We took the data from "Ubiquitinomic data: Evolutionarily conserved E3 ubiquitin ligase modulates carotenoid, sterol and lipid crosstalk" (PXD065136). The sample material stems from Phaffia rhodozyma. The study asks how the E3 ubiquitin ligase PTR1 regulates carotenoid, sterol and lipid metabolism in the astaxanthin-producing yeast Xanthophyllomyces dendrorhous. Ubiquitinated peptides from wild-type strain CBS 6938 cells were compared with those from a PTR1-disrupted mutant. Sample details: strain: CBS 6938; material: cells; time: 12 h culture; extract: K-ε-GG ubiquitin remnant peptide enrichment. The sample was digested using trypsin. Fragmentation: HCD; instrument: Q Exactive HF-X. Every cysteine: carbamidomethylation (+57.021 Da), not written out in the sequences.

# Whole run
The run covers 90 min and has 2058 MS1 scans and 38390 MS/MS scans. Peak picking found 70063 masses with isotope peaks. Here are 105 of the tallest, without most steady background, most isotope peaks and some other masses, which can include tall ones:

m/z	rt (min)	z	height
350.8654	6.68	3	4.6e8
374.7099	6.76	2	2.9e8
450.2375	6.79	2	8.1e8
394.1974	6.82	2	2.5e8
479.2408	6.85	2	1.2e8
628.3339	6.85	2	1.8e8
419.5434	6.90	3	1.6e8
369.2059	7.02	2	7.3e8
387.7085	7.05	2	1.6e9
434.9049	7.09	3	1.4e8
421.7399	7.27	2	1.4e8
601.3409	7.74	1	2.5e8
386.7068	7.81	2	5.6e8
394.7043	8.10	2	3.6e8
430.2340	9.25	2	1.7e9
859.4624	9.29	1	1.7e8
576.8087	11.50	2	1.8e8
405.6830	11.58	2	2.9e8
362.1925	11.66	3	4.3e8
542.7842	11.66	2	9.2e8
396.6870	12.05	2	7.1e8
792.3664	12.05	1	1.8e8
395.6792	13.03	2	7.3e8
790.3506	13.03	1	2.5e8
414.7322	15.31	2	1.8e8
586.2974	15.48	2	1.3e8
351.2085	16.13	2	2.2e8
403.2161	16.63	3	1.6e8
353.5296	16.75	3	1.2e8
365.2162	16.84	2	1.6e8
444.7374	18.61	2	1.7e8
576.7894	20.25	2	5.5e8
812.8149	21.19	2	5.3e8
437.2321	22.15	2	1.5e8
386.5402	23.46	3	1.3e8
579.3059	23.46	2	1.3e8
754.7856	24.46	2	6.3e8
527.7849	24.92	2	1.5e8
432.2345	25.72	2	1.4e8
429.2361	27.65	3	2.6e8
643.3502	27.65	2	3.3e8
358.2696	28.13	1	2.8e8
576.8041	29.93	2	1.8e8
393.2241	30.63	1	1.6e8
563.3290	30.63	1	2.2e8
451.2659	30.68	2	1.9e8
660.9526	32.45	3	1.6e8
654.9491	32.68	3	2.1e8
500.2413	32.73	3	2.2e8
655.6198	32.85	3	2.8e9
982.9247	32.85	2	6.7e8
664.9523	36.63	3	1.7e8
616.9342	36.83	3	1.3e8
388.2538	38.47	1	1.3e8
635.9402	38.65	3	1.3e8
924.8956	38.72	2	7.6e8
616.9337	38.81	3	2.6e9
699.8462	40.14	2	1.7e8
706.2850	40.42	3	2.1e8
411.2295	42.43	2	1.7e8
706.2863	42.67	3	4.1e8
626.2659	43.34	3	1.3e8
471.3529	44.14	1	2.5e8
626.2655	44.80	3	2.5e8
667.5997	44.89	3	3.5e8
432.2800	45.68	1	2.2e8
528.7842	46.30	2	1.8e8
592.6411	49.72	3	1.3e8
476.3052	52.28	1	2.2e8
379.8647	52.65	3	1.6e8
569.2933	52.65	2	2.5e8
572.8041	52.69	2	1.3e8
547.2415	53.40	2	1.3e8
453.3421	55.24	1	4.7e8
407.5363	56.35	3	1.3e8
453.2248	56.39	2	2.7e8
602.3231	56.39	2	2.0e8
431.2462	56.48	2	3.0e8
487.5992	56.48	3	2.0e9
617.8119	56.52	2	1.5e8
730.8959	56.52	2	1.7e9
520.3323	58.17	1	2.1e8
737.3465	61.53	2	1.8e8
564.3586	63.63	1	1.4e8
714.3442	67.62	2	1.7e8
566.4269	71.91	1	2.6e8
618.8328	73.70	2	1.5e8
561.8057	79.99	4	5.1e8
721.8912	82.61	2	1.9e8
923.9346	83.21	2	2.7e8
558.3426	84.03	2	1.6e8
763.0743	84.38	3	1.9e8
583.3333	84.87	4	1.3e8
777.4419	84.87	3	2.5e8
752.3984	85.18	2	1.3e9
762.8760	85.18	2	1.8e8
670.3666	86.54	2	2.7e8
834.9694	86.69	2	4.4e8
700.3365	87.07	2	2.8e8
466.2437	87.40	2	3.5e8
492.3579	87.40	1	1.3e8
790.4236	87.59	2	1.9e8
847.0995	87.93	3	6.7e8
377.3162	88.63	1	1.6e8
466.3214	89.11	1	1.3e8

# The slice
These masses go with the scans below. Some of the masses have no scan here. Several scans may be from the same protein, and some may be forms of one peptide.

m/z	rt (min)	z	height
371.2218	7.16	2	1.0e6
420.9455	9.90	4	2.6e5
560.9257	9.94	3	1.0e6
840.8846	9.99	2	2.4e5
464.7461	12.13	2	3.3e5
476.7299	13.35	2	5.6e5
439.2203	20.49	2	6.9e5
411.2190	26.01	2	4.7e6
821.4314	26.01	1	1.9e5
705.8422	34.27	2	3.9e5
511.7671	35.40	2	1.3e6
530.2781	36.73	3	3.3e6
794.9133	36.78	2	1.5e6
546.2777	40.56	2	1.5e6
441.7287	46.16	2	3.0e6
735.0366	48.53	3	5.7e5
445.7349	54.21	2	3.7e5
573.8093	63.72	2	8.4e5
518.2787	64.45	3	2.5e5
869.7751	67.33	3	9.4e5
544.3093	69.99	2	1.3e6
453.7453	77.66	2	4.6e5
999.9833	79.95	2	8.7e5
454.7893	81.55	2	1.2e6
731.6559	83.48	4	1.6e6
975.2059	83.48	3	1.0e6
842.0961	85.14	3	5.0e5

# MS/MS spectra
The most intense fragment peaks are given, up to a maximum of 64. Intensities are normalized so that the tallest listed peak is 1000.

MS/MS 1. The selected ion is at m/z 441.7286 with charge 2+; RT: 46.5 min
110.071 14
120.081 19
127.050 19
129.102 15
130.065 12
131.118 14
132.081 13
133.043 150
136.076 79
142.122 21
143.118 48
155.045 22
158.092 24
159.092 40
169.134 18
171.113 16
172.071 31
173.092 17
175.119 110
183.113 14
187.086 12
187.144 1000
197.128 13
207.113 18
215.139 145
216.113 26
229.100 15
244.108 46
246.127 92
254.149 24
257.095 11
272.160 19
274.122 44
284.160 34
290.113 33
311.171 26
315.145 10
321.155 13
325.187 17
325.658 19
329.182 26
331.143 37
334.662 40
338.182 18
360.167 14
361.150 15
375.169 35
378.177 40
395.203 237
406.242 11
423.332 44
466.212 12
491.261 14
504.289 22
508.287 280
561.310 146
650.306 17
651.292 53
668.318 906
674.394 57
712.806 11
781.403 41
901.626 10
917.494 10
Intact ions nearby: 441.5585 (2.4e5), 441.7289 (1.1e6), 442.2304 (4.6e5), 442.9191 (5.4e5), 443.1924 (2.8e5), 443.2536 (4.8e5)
Ranking:
1. TLCLGYR	very high, 99%
From: Phospholipid-transporting ATPase (A0A0F7SG86, Phaffia rhodozyma)
Assignments:
ion	m/z
y1+	175.119
y2+	338.182
y3+	395.203
y4+	508.287
y5+	668.318
y5++	334.662
y6+	781.403
b2+	215.139
b3+	375.169
y1-NH3+	158.092
y2-NH3+	321.155
y3-NH3+	378.177
y4-NH3+	491.261
y5-NH3+	651.292
b2-H2O+	197.128
a2+	187.144
int(LG-CO)	143.118
int(LG)	171.113
int(LC-CO)	246.127
int(LC)	274.122
int(CLG)	331.143
Imm-C(cam)	133.043
Imm-Y	136.076

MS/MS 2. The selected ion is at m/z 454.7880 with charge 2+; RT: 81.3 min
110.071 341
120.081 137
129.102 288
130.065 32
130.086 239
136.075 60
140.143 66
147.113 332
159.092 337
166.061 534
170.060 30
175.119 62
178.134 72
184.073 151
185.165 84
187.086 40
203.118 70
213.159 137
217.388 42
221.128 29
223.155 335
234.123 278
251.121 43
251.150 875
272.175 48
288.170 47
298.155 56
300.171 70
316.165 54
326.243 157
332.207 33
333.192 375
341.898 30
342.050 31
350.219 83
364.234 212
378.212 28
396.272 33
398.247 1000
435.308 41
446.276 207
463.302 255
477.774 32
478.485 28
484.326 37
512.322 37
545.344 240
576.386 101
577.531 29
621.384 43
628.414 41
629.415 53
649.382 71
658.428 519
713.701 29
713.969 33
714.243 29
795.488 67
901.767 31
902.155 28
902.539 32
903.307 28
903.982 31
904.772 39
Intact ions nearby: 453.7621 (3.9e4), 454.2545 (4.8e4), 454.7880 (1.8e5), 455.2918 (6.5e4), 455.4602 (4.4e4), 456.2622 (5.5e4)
Ranking:
1. LHLEKIR	high, 95%
From: RNA recognition motif domain (A0A0F7SX14, Phaffia rhodozyma)
Assignments:
ion	m/z
y1+	175.119
y4+	545.344
y5+	658.428
y6+	795.488
y6++	398.247
b2+	251.150
b3+	364.234
b5+	621.384
a2+	223.155
precursor-NH3++	446.276
Imm-H	110.071

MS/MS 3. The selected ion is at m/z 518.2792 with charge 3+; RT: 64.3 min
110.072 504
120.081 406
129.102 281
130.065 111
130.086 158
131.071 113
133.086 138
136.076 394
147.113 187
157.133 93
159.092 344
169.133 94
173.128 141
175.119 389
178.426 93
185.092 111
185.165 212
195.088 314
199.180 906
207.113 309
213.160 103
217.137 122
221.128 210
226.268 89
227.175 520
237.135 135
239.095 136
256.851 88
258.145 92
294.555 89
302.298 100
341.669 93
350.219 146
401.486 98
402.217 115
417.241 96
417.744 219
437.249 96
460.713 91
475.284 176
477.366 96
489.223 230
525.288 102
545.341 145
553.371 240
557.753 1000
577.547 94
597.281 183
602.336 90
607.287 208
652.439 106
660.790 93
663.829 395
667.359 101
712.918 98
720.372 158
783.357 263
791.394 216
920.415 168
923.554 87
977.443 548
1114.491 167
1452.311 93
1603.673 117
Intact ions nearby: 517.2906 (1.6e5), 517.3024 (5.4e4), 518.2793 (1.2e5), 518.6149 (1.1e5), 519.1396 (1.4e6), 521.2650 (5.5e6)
Ranking:
1. LLLVHGHWCYVR	very high, 99%
From: Phospholipid-transporting ATPase (A0A0F7SG86, Phaffia rhodozyma)
Assignments:
ion	m/z
y1+	175.119
y3+	437.249
y4+	597.281
y5+	783.357
y6+	920.415
y6++	460.713
y7+	977.443
y7++	489.223
y8+	1114.491
y8++	557.753
y9++	607.287
y10++	663.829
y11++	720.372
b2+	227.175
a2+	199.180
int(LV-CO)	185.165
int(HG)	195.088
int(LV)	213.160
int(VH)	237.135
int(LVH)	350.219
Imm-H	110.072
Imm-Y	136.076
Imm-W	159.092

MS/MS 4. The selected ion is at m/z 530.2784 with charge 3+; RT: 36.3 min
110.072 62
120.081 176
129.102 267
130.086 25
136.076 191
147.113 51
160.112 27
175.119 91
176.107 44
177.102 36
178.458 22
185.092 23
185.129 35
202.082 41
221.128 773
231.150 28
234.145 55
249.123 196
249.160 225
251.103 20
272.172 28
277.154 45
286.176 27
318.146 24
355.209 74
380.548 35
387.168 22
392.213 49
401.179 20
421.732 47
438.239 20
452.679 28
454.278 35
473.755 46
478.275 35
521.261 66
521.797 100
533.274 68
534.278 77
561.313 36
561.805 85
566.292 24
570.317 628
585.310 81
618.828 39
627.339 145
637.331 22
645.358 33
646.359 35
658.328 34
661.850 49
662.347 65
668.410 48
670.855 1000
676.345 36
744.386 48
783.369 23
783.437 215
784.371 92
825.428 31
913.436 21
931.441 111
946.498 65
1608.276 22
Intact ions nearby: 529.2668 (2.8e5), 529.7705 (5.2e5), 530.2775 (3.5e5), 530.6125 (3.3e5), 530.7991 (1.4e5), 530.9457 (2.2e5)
Ranking:
1. TFSNPSLTRPAGANR	very high, 99%
From: Nuclear polyadenylated RNA binding protein (A0A0F7STH9, Phaffia rhodozyma)
Assignments:
ion	m/z
y1+	175.119
y6+	585.310
y8++	421.732
y9++	478.275
y11++	570.317
y12++	627.339
y13++	670.855
y14++	744.386
b2+	249.123
y8-NH3+	825.428
y11-H2O++	561.313
y11-NH3++	561.805
y12-NH3++	618.828
y13-H2O++	661.850
y13-NH3++	662.347
b3-H2O+	318.146
a2+	221.128
int(PS)	185.092
int(SN)	202.082
int(TRP)	355.209
Imm-F	120.081

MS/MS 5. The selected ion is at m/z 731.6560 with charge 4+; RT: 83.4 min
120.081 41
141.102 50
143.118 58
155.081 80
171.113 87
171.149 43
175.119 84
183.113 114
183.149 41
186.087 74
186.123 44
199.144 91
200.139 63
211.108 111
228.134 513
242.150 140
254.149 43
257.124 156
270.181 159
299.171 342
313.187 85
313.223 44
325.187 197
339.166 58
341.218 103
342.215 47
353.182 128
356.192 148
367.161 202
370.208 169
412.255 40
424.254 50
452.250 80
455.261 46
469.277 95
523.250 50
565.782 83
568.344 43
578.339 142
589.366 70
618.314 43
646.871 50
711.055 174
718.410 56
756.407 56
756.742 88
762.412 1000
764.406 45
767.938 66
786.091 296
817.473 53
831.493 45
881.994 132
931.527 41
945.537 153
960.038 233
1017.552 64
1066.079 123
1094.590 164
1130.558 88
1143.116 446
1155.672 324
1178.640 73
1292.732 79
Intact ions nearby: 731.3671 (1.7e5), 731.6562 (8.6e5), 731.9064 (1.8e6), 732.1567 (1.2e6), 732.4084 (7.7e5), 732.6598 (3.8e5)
Ranking:
1. LNAAVVAPGPDGVEVK(gg)HPINLETSLLR	very high, 99%
From: Phospholipid-transporting ATPase (A0A0F7SG86, Phaffia rhodozyma)
Assignments:
ion	m/z
y1+	175.119
y5+	589.366
y6+	718.410
y7+	831.493
y8+	945.537
y10+	1155.672
y10++	578.339
y11+	1292.732
y11++	646.871
y12++	767.938
y13++	817.473
y14++	881.994
y15++	931.527
y16++	960.038
y17++	1017.552
y18++	1066.079
y18+++	711.055
y19++	1094.590
y20++	1143.116
y20+++	762.412
y21++	1178.640
y21+++	786.091
b2+	228.134
b3+	299.171
b4+	370.208
b5+	469.277
b6+	568.344
b2-NH3+	211.108
b4-NH3+	353.182
b5-NH3+	452.250
a2+	200.139
a4+	342.215
int(AV-CO)	143.118
int(PG)	155.081
int(AV)	171.113
int(VV-CO)	171.149
int(NA)	186.087
int(VV)	199.144
int(AAV)	242.150
int(NAA)	257.124
int(AVV)	270.181
int(PIN)	325.187
int(INL)	341.218
int(NAAV)	356.192
int(PGPD)	367.161
int(PGPDGV)	523.250

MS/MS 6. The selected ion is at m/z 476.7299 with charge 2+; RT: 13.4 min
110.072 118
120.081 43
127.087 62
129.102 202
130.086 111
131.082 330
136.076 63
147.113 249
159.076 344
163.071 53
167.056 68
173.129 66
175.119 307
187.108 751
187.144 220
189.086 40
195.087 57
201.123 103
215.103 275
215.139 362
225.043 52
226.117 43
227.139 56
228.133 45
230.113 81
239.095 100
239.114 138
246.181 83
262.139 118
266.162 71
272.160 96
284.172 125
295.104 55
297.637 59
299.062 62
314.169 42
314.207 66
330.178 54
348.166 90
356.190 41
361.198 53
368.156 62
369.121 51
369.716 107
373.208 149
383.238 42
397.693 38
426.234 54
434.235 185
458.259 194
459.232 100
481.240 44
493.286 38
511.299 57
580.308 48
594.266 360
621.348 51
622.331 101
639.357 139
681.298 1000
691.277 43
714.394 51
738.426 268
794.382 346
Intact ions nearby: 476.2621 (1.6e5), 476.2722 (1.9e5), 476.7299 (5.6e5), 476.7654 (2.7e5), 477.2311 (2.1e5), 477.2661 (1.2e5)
Ranking:
1. SALSCSTAR	very high, 99%
From: Phospholipid-transporting ATPase (A0A0F7SG86, Phaffia rhodozyma)
Assignments:
ion	m/z
y1+	175.119
y4+	434.235
y5+	594.266
y5++	297.637
y6+	681.298
y7+	794.382
y7++	397.693
b2+	159.076
b3+	272.160
y3-NH3+	330.178
a2+	131.082

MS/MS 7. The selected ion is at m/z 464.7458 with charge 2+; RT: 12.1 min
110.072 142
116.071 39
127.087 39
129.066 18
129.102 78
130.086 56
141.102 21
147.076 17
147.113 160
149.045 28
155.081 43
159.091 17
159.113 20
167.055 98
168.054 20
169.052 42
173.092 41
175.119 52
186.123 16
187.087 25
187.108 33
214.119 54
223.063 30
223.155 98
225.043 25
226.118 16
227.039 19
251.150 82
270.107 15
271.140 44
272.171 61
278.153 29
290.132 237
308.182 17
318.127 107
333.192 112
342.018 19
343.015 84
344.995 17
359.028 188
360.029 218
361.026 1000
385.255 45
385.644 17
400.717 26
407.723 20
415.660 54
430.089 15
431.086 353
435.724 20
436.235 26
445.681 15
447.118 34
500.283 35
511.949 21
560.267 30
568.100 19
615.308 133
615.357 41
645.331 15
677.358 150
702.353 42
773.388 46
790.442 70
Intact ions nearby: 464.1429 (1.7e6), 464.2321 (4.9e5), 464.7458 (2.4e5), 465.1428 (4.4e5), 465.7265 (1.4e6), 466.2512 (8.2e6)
Ranking:
1. AK(gg)DDIPR	high, 90%
From: Phospholipid-transporting ATPase (A0A0F7SG86, Phaffia rhodozyma)
Assignments:
ion	m/z
y1+	175.119
y2+	272.171
y3+	385.255
y4+	500.283
y5+	615.308

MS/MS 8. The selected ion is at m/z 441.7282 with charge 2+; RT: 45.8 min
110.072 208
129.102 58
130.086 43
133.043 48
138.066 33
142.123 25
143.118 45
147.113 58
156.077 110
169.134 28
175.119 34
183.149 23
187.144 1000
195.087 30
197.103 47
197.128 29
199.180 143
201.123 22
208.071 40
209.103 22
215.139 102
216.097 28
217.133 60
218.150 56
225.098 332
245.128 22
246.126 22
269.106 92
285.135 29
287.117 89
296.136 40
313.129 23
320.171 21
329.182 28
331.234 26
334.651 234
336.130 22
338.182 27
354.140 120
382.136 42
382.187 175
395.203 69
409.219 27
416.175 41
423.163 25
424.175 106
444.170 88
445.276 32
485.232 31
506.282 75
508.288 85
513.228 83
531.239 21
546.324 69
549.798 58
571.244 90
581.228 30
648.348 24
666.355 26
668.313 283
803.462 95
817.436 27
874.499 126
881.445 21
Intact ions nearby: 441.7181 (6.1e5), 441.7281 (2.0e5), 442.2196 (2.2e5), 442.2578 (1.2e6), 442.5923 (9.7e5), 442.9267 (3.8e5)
The same precursor as scan 1. Shared peaks include that scan's b2+, y1+, y2+, y3+, y4+ and y5+.
Ranking:
1. TLCLGYR	very high, 99%
From: Phospholipid-transporting ATPase (A0A0F7SG86, Phaffia rhodozyma)
Assignments:
ion	m/z
y1+	175.119
y2+	338.182
y3+	395.203
y4+	508.288
y5+	668.313
b2+	215.139
y2-H2O+	320.171
b2-H2O+	197.128
a2+	187.144
Imm-C(cam)	133.043
Probable second peptide in the scan: LISHAGSLTNLAK/3 at m/z 442.26, with y1+ 147.113, y2+ 218.150, y3+ 331.234, y4+ 445.276, y5+ 546.324, b7+ 666.355, y8+ 803.462, y9+ 874.499

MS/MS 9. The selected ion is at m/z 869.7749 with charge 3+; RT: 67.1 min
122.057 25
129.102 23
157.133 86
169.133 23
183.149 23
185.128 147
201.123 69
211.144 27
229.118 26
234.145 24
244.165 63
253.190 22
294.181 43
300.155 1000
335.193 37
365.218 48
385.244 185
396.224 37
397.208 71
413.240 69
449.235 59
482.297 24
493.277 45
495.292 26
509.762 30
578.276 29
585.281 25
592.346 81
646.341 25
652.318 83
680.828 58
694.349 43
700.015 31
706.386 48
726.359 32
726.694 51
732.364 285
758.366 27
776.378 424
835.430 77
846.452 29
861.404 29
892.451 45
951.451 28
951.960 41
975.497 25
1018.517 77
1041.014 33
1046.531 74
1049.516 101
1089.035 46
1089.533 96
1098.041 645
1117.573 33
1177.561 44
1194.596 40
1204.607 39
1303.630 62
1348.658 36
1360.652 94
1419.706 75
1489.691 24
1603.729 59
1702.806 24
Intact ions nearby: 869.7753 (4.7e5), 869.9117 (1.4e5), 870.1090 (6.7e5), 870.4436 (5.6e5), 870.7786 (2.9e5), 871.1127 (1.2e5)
Ranking:
1. LADLPPVAQVNEGPGMK(gg)PTENTSK	very high, 99%
From: Phospholipid-transporting ATPase (A0A0F7SG86, Phaffia rhodozyma)
Assignments:
ion	m/z
y2+	234.145
y3+	335.193
y4+	449.235
y5+	578.276
y7+	776.378
y8+	1018.517
y8++	509.762
y11+	1303.630
y11++	652.318
y12+	1360.652
y12++	680.828
y13+	1489.691
y14+	1603.729
y15+	1702.806
y17++	951.451
y19++	1049.516
y20++	1098.041
b2+	185.128
b3+	300.155
b4+	413.240
y1-H2O+	129.102
y7-H2O+	758.366
y20-H2O++	1089.035
y20-NH3++	1089.533
a2+	157.133
a4+	385.244
int(LP-CO)	183.149
int(DL-CO)	201.123
int(LP)	211.144
int(DL)	229.118
int(PPV)	294.181
int(PPVA)	365.218
int(PVAQ)	396.224
int(ADLP)	397.208
int(PPVAQ)	493.277
int(PVAQV)	495.292
int(PPVAQV)	592.346
int(PGMK(gg)PT)	726.359
y17++ M+1	951.960

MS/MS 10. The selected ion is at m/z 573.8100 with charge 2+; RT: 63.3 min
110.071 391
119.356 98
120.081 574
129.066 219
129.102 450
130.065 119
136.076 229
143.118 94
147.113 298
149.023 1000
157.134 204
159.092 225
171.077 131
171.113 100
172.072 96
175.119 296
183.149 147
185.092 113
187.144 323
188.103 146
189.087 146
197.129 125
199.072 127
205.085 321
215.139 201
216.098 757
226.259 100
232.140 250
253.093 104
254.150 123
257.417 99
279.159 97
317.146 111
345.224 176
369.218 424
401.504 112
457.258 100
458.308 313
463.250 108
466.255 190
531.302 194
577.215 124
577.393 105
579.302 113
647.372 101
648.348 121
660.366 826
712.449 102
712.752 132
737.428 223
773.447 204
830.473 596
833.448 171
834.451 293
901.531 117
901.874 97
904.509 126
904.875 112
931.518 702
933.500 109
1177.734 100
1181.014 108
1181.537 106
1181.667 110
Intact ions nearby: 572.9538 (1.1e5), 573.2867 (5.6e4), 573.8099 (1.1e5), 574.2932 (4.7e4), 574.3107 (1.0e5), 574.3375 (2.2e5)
Ranking:
1. TNTGLSDIIGR	very high, 99%
From: Phospholipid-transporting ATPase (A0A0F7SG86, Phaffia rhodozyma)
Assignments:
ion	m/z
y1+	175.119
y2+	232.140
y3+	345.224
y4+	458.308
y6+	660.366
y7+	773.447
y8+	830.473
y9+	931.518
b2+	216.098
b3+	317.146
y9-H2O++	457.258
b2-NH3+	199.072
a2+	188.103

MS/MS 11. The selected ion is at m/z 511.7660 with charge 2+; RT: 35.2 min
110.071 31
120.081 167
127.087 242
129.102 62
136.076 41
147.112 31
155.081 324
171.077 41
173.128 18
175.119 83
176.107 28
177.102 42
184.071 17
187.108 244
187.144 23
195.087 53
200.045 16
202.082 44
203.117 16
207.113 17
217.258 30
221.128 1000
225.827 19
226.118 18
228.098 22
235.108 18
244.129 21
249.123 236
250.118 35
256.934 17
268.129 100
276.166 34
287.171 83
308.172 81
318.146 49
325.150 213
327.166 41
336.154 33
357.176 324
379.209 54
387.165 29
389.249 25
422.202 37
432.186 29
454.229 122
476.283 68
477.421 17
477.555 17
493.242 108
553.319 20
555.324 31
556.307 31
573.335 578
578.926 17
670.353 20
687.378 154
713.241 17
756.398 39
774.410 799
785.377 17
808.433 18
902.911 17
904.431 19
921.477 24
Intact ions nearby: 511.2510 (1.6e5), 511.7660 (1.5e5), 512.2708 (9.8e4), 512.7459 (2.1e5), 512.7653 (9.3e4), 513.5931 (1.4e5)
Compared with scan 4, this peptide measures about 566.30 Da lighter. Shared peaks include that scan's b2+ and y1+. Moved by the same mass, divided by the ion's charge: scan 4's y11++ to 287.171 (y5++ here).
Ranking:
1. TFSNPSLTR	very high, 99%
From: Nuclear polyadenylated RNA binding protein (A0A0F7STH9, Phaffia rhodozyma)
Assignments:
ion	m/z
y1+	175.119
y2+	276.166
y3+	389.249
y4+	476.283
y5+	573.335
y5++	287.171
y6+	687.378
y7+	774.410
y8+	921.477
b2+	249.123
b3+	336.154
y5-H2O+	555.324
y5-NH3+	556.307
y6-NH3+	670.353
y7-H2O+	756.398
b3-H2O+	318.146
b4-H2O+	432.186
a2+	221.128
int(SN-H2O)	184.071
int(SN)	202.082
int(FS-CO)	207.113
int(FS)	235.108
Imm-F	120.081

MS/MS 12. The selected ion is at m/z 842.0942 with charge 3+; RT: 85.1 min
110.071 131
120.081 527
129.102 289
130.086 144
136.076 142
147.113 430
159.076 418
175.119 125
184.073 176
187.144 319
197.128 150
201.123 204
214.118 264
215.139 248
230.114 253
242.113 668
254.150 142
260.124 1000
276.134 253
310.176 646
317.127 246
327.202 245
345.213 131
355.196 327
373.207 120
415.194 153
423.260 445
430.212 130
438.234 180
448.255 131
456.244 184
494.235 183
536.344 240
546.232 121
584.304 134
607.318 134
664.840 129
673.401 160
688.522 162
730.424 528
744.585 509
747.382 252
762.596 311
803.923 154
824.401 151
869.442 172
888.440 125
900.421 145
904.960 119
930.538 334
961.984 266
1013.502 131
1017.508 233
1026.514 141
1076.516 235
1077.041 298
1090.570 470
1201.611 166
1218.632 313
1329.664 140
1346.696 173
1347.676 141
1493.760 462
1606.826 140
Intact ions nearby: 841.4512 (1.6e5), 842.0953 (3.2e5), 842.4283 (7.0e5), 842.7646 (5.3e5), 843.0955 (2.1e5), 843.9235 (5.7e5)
Ranking:
1. TGTLTQNAMIFQQCSIGHIIYK	very high, 99%
From: Phospholipid-transporting ATPase (A0A0F7SG86, Phaffia rhodozyma)
Assignments:
ion	m/z
y1+	147.113
y2+	310.176
y3+	423.260
y4+	536.344
y5+	673.401
y6+	730.424
y8+	930.538
y9+	1090.570
y10+	1218.632
y11+	1346.696
y12+	1493.760
y12++	747.382
y13+	1606.826
y13++	803.923
y14++	869.442
y15++	904.960
y16++	961.984
b2+	159.076
b3+	260.124
b4+	373.207
y1-H2O+	129.102
y1-NH3+	130.086
y10-NH3+	1201.611
y11-NH3+	1329.664
y11-H2O++	664.840
y17-NH3++	1017.508
b3-H2O+	242.113
b4-H2O+	355.196
b5-H2O+	456.244
b6-H2O+	584.304
b9-H2O+	900.421
b10-H2O+	1013.502
a4+	345.213
int(TL-CO)	187.144
int(TL-H2O)	197.128
int(SI)	201.123
int(TL)	215.139
int(TQ)	230.114
int(FQ)	276.134
int(NAM)	317.127
int(TQNA)	415.194
int(NAMI)	430.212
Imm-H	110.071
Imm-F	120.081
Imm-Y	136.076

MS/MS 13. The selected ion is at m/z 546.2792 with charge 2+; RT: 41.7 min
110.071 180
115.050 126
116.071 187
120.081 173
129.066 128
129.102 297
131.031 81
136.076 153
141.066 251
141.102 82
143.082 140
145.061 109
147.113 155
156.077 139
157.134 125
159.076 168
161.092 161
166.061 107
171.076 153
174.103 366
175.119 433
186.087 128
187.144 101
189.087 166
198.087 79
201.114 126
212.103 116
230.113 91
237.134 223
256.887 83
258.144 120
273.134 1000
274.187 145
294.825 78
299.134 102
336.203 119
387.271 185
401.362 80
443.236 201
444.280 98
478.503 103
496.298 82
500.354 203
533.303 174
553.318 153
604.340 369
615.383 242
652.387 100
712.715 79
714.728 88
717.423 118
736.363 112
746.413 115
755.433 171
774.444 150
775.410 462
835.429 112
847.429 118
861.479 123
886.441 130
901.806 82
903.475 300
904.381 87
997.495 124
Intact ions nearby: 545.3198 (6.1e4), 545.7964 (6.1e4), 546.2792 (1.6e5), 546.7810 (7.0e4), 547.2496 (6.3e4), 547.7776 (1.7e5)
Ranking:
1. STQCDLLVR	very high, 99%
From: Thymidylate kinase (A0A0F7SFT8, Phaffia rhodozyma)
Assignments:
ion	m/z
y1+	175.119
y2+	274.187
y3+	387.271
y4+	500.354
y5+	615.383
y6+	775.410
y7+	903.475
b2+	189.087
y7-NH3+	886.441
y7-H2O++	443.236
b2-H2O+	171.076
b3-H2O+	299.134
a2+	161.092

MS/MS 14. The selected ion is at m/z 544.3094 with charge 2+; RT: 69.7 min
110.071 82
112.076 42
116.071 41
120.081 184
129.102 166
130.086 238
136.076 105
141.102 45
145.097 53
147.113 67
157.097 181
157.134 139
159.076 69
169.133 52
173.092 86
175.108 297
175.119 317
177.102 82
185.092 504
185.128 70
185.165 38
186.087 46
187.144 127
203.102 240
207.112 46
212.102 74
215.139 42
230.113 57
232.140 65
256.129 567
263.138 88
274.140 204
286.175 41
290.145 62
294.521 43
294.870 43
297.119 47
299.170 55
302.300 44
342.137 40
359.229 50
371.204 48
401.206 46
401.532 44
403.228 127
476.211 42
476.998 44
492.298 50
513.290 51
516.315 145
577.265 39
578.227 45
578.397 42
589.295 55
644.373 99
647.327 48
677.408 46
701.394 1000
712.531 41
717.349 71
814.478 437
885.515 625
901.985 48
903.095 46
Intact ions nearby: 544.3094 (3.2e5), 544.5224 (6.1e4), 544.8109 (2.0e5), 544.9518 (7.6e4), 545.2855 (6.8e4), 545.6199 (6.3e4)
Ranking:
1. TTALGQLIDR	very high, 99%
From: Thymidylate kinase (A0A0F7SFT8, Phaffia rhodozyma)
Assignments:
ion	m/z
y1+	175.119
y2+	290.145
y3+	403.228
y4+	516.315
y5+	644.373
y6+	701.394
y7+	814.478
y8+	885.515
b2+	203.102
b3+	274.140
b2-H2O+	185.092
b3-H2O+	256.129
a2+	175.108
int(TA-CO)	145.097
int(AL-CO)	157.134
int(TA)	173.092
int(AL)	185.128
int(GQ)	186.087
int(TAL)	286.175
int(LGQ)	299.170

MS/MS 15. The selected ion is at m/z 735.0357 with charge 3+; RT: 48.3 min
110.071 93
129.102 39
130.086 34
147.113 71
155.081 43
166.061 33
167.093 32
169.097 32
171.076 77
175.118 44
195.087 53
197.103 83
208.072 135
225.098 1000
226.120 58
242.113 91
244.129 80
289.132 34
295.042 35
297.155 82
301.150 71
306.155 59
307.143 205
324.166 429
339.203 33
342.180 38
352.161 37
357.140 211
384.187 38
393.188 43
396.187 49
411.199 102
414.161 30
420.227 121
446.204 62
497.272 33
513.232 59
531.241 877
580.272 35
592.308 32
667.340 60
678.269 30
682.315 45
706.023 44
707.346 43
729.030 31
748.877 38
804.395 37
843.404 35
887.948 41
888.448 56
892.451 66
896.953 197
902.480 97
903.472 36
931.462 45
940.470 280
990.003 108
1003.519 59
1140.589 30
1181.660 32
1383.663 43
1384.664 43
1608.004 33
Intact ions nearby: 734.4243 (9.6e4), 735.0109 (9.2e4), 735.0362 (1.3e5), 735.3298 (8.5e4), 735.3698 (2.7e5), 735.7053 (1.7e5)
Ranking:
1. SHVSPAQLGADHTGPTQVLCK	very high, 99%
From: Nuclear polyadenylated RNA binding protein (A0A0F7STH9, Phaffia rhodozyma)
Assignments:
ion	m/z
y1+	147.113
y2+	307.143
y3+	420.227
y8+	902.480
y9+	1003.519
y10+	1140.589
y13+	1383.663
y14++	748.877
y17++	896.953
y18++	940.470
y19++	990.003
y20+++	706.023
b2+	225.098
b3+	324.166
b4+	411.199
b7+	707.346
y1-H2O+	129.102
y1-NH3+	130.086
y2-H2O+	289.132
y15-NH3++	804.395
y17-H2O++	887.948
y17-NH3++	888.448
b3-H2O+	306.155
b4-H2O+	393.188
b10-NH3+	931.462
a2+	197.103
precursor-H2O+++	729.030
int(GP)	155.081
int(PA)	169.097
int(PAQ)	297.155
int(SPAQ)	384.187
Imm-H	110.071
y13+ M+1	1384.664

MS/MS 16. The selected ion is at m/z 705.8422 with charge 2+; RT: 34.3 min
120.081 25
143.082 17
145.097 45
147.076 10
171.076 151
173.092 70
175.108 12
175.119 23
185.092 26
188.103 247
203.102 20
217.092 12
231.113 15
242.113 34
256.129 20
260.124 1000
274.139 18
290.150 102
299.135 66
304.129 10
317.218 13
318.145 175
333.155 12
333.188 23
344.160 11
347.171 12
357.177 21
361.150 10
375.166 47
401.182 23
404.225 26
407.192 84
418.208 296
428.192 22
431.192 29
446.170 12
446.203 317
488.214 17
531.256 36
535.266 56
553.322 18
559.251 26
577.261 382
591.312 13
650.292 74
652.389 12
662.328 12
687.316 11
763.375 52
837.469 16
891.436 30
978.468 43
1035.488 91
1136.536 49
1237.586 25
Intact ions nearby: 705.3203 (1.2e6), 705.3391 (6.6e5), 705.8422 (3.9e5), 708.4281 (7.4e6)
Ranking:
1. TATTGSQIDMATGR as its M+1 isotope	very high, 99%
From: Phospholipid-transporting ATPase (A0A0F7SG86, Phaffia rhodozyma)
Assignments:
ion	m/z
y1+	175.119
y3+	333.188
y4+	404.225
y5+	535.266
y6+	650.292
y7+	763.375
y8+	891.436
y9+	978.468
y10+	1035.488
y11+	1136.536
y12+	1237.586
b2+	173.092
b3+	274.139
b3-H2O+	256.129
b4-H2O+	357.177
a2+	145.097

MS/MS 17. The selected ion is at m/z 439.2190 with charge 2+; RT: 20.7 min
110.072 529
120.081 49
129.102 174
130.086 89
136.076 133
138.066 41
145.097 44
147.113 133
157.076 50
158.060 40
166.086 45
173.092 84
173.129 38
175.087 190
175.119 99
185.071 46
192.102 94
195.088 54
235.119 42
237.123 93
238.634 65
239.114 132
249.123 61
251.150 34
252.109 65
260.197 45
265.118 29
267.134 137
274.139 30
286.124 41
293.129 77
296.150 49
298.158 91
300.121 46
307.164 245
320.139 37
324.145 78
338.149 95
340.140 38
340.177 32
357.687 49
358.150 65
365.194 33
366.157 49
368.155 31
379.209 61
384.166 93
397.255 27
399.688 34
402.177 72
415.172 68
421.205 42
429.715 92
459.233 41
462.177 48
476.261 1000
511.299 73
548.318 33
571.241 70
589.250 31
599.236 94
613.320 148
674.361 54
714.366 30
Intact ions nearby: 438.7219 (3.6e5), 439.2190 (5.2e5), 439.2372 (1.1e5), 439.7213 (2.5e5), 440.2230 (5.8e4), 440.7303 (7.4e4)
Ranking:
1. YTHPFGR	very high, 99%
From: Nuclear polyadenylated RNA binding protein (A0A0F7STH9, Phaffia rhodozyma)
Assignments:
ion	m/z
y1+	175.119
y3+	379.209
y4+	476.261
y4++	238.634
y5+	613.320
y5++	307.164
y6+	714.366
y6++	357.687
b2+	265.118
b3+	402.177
y4-NH3+	459.233
b3-H2O+	384.166
a2+	237.123
int(HP)	235.119
int(TH)	239.114
Imm-H	110.072
Imm-F	120.081
Imm-Y	136.076

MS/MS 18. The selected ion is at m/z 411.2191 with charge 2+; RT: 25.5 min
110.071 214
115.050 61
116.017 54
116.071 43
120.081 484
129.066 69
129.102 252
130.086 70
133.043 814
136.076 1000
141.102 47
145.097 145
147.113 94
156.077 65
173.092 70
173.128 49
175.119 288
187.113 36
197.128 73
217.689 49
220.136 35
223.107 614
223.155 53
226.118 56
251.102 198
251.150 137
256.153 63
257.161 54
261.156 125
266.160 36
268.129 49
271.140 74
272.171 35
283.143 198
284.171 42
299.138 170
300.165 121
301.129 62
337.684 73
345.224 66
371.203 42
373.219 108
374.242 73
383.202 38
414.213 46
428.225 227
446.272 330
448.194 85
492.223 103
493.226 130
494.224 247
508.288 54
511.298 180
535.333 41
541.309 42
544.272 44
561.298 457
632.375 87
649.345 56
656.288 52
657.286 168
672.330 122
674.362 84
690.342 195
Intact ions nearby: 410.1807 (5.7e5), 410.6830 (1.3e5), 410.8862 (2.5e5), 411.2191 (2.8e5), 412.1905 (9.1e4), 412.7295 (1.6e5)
Ranking:
1. TAAFFHK	high, 85%
2. something else	very low, 15%
From: Phospholipid-transporting ATPase (A0A0F7SG86, Phaffia rhodozyma)
Assignments:
ion	m/z
y1+	147.113
y2+	284.171
y5+	649.345
b2+	173.092
y1-H2O+	129.102
y1-NH3+	130.086
y2-H2O+	266.160
y3-NH3+	414.213
b3-H2O+	226.118
a2+	145.097
Imm-H	110.071
Imm-F	120.081

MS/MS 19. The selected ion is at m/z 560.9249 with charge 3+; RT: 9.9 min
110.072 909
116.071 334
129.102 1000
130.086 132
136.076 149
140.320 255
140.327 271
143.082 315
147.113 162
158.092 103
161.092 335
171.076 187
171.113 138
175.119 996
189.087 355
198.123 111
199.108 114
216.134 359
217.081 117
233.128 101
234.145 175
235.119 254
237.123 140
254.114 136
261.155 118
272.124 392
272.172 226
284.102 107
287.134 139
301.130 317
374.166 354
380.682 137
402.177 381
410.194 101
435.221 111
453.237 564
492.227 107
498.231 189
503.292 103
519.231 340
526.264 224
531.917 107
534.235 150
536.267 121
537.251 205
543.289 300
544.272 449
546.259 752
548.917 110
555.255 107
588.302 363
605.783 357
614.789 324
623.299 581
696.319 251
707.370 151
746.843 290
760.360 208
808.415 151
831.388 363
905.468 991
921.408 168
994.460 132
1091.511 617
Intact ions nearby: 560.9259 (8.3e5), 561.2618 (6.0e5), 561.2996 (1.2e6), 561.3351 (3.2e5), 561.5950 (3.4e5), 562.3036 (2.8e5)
Ranking:
1. STTYHPYAHSTSNSK	very high, 99%
From: Nuclear polyadenylated RNA binding protein (A0A0F7STH9, Phaffia rhodozyma)
Assignments:
ion	m/z
y1+	147.113
y2+	234.145
y4+	435.221
y5+	536.267
y6+	623.299
y7+	760.360
y7++	380.682
y8+	831.388
y9+	994.460
y10+	1091.511
y10++	546.259
y11++	614.789
y12++	696.319
y13++	746.843
y13+++	498.231
y14+++	531.917
b2+	189.087
b8+	921.408
y1-H2O+	129.102
y1-NH3+	130.086
y2-H2O+	216.134
y10-H2O++	537.251
y11-H2O++	605.783
b2-H2O+	171.076
b3-H2O+	272.124
a2+	161.092
int(HP)	235.119
int(YH)	301.130
int(TYH)	402.177
Imm-H	110.072
Imm-Y	136.076

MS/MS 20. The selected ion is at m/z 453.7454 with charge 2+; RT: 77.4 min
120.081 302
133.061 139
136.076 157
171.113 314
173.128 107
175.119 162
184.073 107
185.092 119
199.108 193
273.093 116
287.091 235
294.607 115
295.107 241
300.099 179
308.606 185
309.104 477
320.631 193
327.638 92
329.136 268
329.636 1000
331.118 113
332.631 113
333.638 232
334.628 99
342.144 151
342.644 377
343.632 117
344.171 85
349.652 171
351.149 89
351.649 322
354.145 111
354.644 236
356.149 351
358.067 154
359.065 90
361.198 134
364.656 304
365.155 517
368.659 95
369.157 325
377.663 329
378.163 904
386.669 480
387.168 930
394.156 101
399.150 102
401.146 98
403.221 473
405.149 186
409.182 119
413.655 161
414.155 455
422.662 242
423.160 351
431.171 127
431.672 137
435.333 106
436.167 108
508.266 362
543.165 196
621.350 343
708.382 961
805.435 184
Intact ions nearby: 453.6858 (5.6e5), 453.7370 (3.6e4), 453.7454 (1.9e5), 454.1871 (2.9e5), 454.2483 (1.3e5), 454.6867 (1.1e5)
Ranking:
1. TPSLFWR	very high, 99%
From: Zn(2)-C6 fungal-type DNA-binding domain (A0A0F7SPG8, Phaffia rhodozyma)
Assignments:
ion	m/z
y1+	175.119
y2+	361.198
y3+	508.266
y4+	621.350
y5+	708.382
y6+	805.435
y6++	403.221
b2+	199.108
y2-NH3+	344.171
a2+	171.113
Imm-F	120.081

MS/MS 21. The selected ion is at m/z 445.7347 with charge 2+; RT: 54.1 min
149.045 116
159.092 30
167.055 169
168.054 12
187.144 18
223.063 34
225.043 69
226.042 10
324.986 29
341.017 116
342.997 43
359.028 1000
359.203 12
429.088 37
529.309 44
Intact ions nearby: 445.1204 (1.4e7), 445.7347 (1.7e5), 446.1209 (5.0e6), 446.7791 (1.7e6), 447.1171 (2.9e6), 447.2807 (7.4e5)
Ranking:
1. TIWEDVK	very low, 20%
2. TLWEDVK	very low, 5%
3. something else	moderate, 75%
The sequence fits with Ile and with Leu.
From: Phospholipid-transporting ATPase (A0A0F7SG86, Phaffia rhodozyma), if the peptide is right
Assignments under the best match:
ion	m/z
a2+	187.144
Imm-W	159.092

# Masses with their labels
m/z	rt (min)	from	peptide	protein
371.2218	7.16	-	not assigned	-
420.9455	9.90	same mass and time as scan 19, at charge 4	STTYHPYAHSTSNSK	Nuclear polyadenylated RNA binding protein (A0A0F7STH9)
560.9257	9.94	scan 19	STTYHPYAHSTSNSK	Nuclear polyadenylated RNA binding protein (A0A0F7STH9)
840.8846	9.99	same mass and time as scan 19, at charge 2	STTYHPYAHSTSNSK	Nuclear polyadenylated RNA binding protein (A0A0F7STH9)
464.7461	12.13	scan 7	AK(gg)DDIPR	Phospholipid-transporting ATPase (A0A0F7SG86)
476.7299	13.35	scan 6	SALSCSTAR	Phospholipid-transporting ATPase (A0A0F7SG86)
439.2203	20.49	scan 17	YTHPFGR	Nuclear polyadenylated RNA binding protein (A0A0F7STH9)
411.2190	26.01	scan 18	TAAFFHK	Phospholipid-transporting ATPase (A0A0F7SG86)
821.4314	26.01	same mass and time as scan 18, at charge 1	TAAFFHK	Phospholipid-transporting ATPase (A0A0F7SG86)
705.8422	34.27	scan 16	TATTGSQIDMATGR as its M+1 isotope	Phospholipid-transporting ATPase (A0A0F7SG86)
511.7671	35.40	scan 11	TFSNPSLTR	Nuclear polyadenylated RNA binding protein (A0A0F7STH9)
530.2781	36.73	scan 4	TFSNPSLTRPAGANR	Nuclear polyadenylated RNA binding protein (A0A0F7STH9)
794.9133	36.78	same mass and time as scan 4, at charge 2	TFSNPSLTRPAGANR	Nuclear polyadenylated RNA binding protein (A0A0F7STH9)
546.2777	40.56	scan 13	STQCDLLVR	Thymidylate kinase (A0A0F7SFT8)
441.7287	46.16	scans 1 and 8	TLCLGYR	Phospholipid-transporting ATPase (A0A0F7SG86)
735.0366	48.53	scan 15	SHVSPAQLGADHTGPTQVLCK	Nuclear polyadenylated RNA binding protein (A0A0F7STH9)
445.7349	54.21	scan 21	TIWEDVK (only a guess)	Phospholipid-transporting ATPase (A0A0F7SG86), if the peptide is right
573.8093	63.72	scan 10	TNTGLSDIIGR	Phospholipid-transporting ATPase (A0A0F7SG86)
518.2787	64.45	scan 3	LLLVHGHWCYVR	Phospholipid-transporting ATPase (A0A0F7SG86)
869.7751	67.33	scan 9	LADLPPVAQVNEGPGMK(gg)PTENTSK	Phospholipid-transporting ATPase (A0A0F7SG86)
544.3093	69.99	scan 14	TTALGQLIDR	Thymidylate kinase (A0A0F7SFT8)
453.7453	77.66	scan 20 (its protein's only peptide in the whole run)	TPSLFWR	Zn(2)-C6 fungal-type DNA-binding domain (A0A0F7SPG8) (rests on one peptide)
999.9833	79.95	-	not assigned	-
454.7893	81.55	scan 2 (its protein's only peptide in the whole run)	LHLEKIR	RNA recognition motif domain (A0A0F7SX14) (rests on one peptide)
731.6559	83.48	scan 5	LNAAVVAPGPDGVEVK(gg)HPINLETSLLR	Phospholipid-transporting ATPase (A0A0F7SG86)
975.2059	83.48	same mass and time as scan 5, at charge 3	LNAAVVAPGPDGVEVK(gg)HPINLETSLLR	Phospholipid-transporting ATPase (A0A0F7SG86)
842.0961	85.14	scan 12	TGTLTQNAMIFQQCSIGHIIYK	Phospholipid-transporting ATPase (A0A0F7SG86)

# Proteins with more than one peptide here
- Scans 1, 3, 5, 6, 7, 8, 9, 10, 12, 16 and 18: 10 peptides of Phospholipid-transporting ATPase (A0A0F7SG86, Phaffia rhodozyma). These scans cover residues 10-16, 316-324, 339-365, 528-549, 554-577, 603-609, 765-771, 939-949, 1062-1073 and 1367-1380 of its 1457 residues. Scan 21 may belong here too.
- Scans 4, 11, 15, 17 and 19: 5 peptides of Nuclear polyadenylated RNA binding protein (A0A0F7STH9, Phaffia rhodozyma). These scans cover residues 429-449, 542-548 and 555-584 of its 653 residues.
- Scans 13 and 14: 2 peptides of Thymidylate kinase (A0A0F7SFT8, Phaffia rhodozyma). These scans cover residues 24-32 and 57-66 of its 228 residues.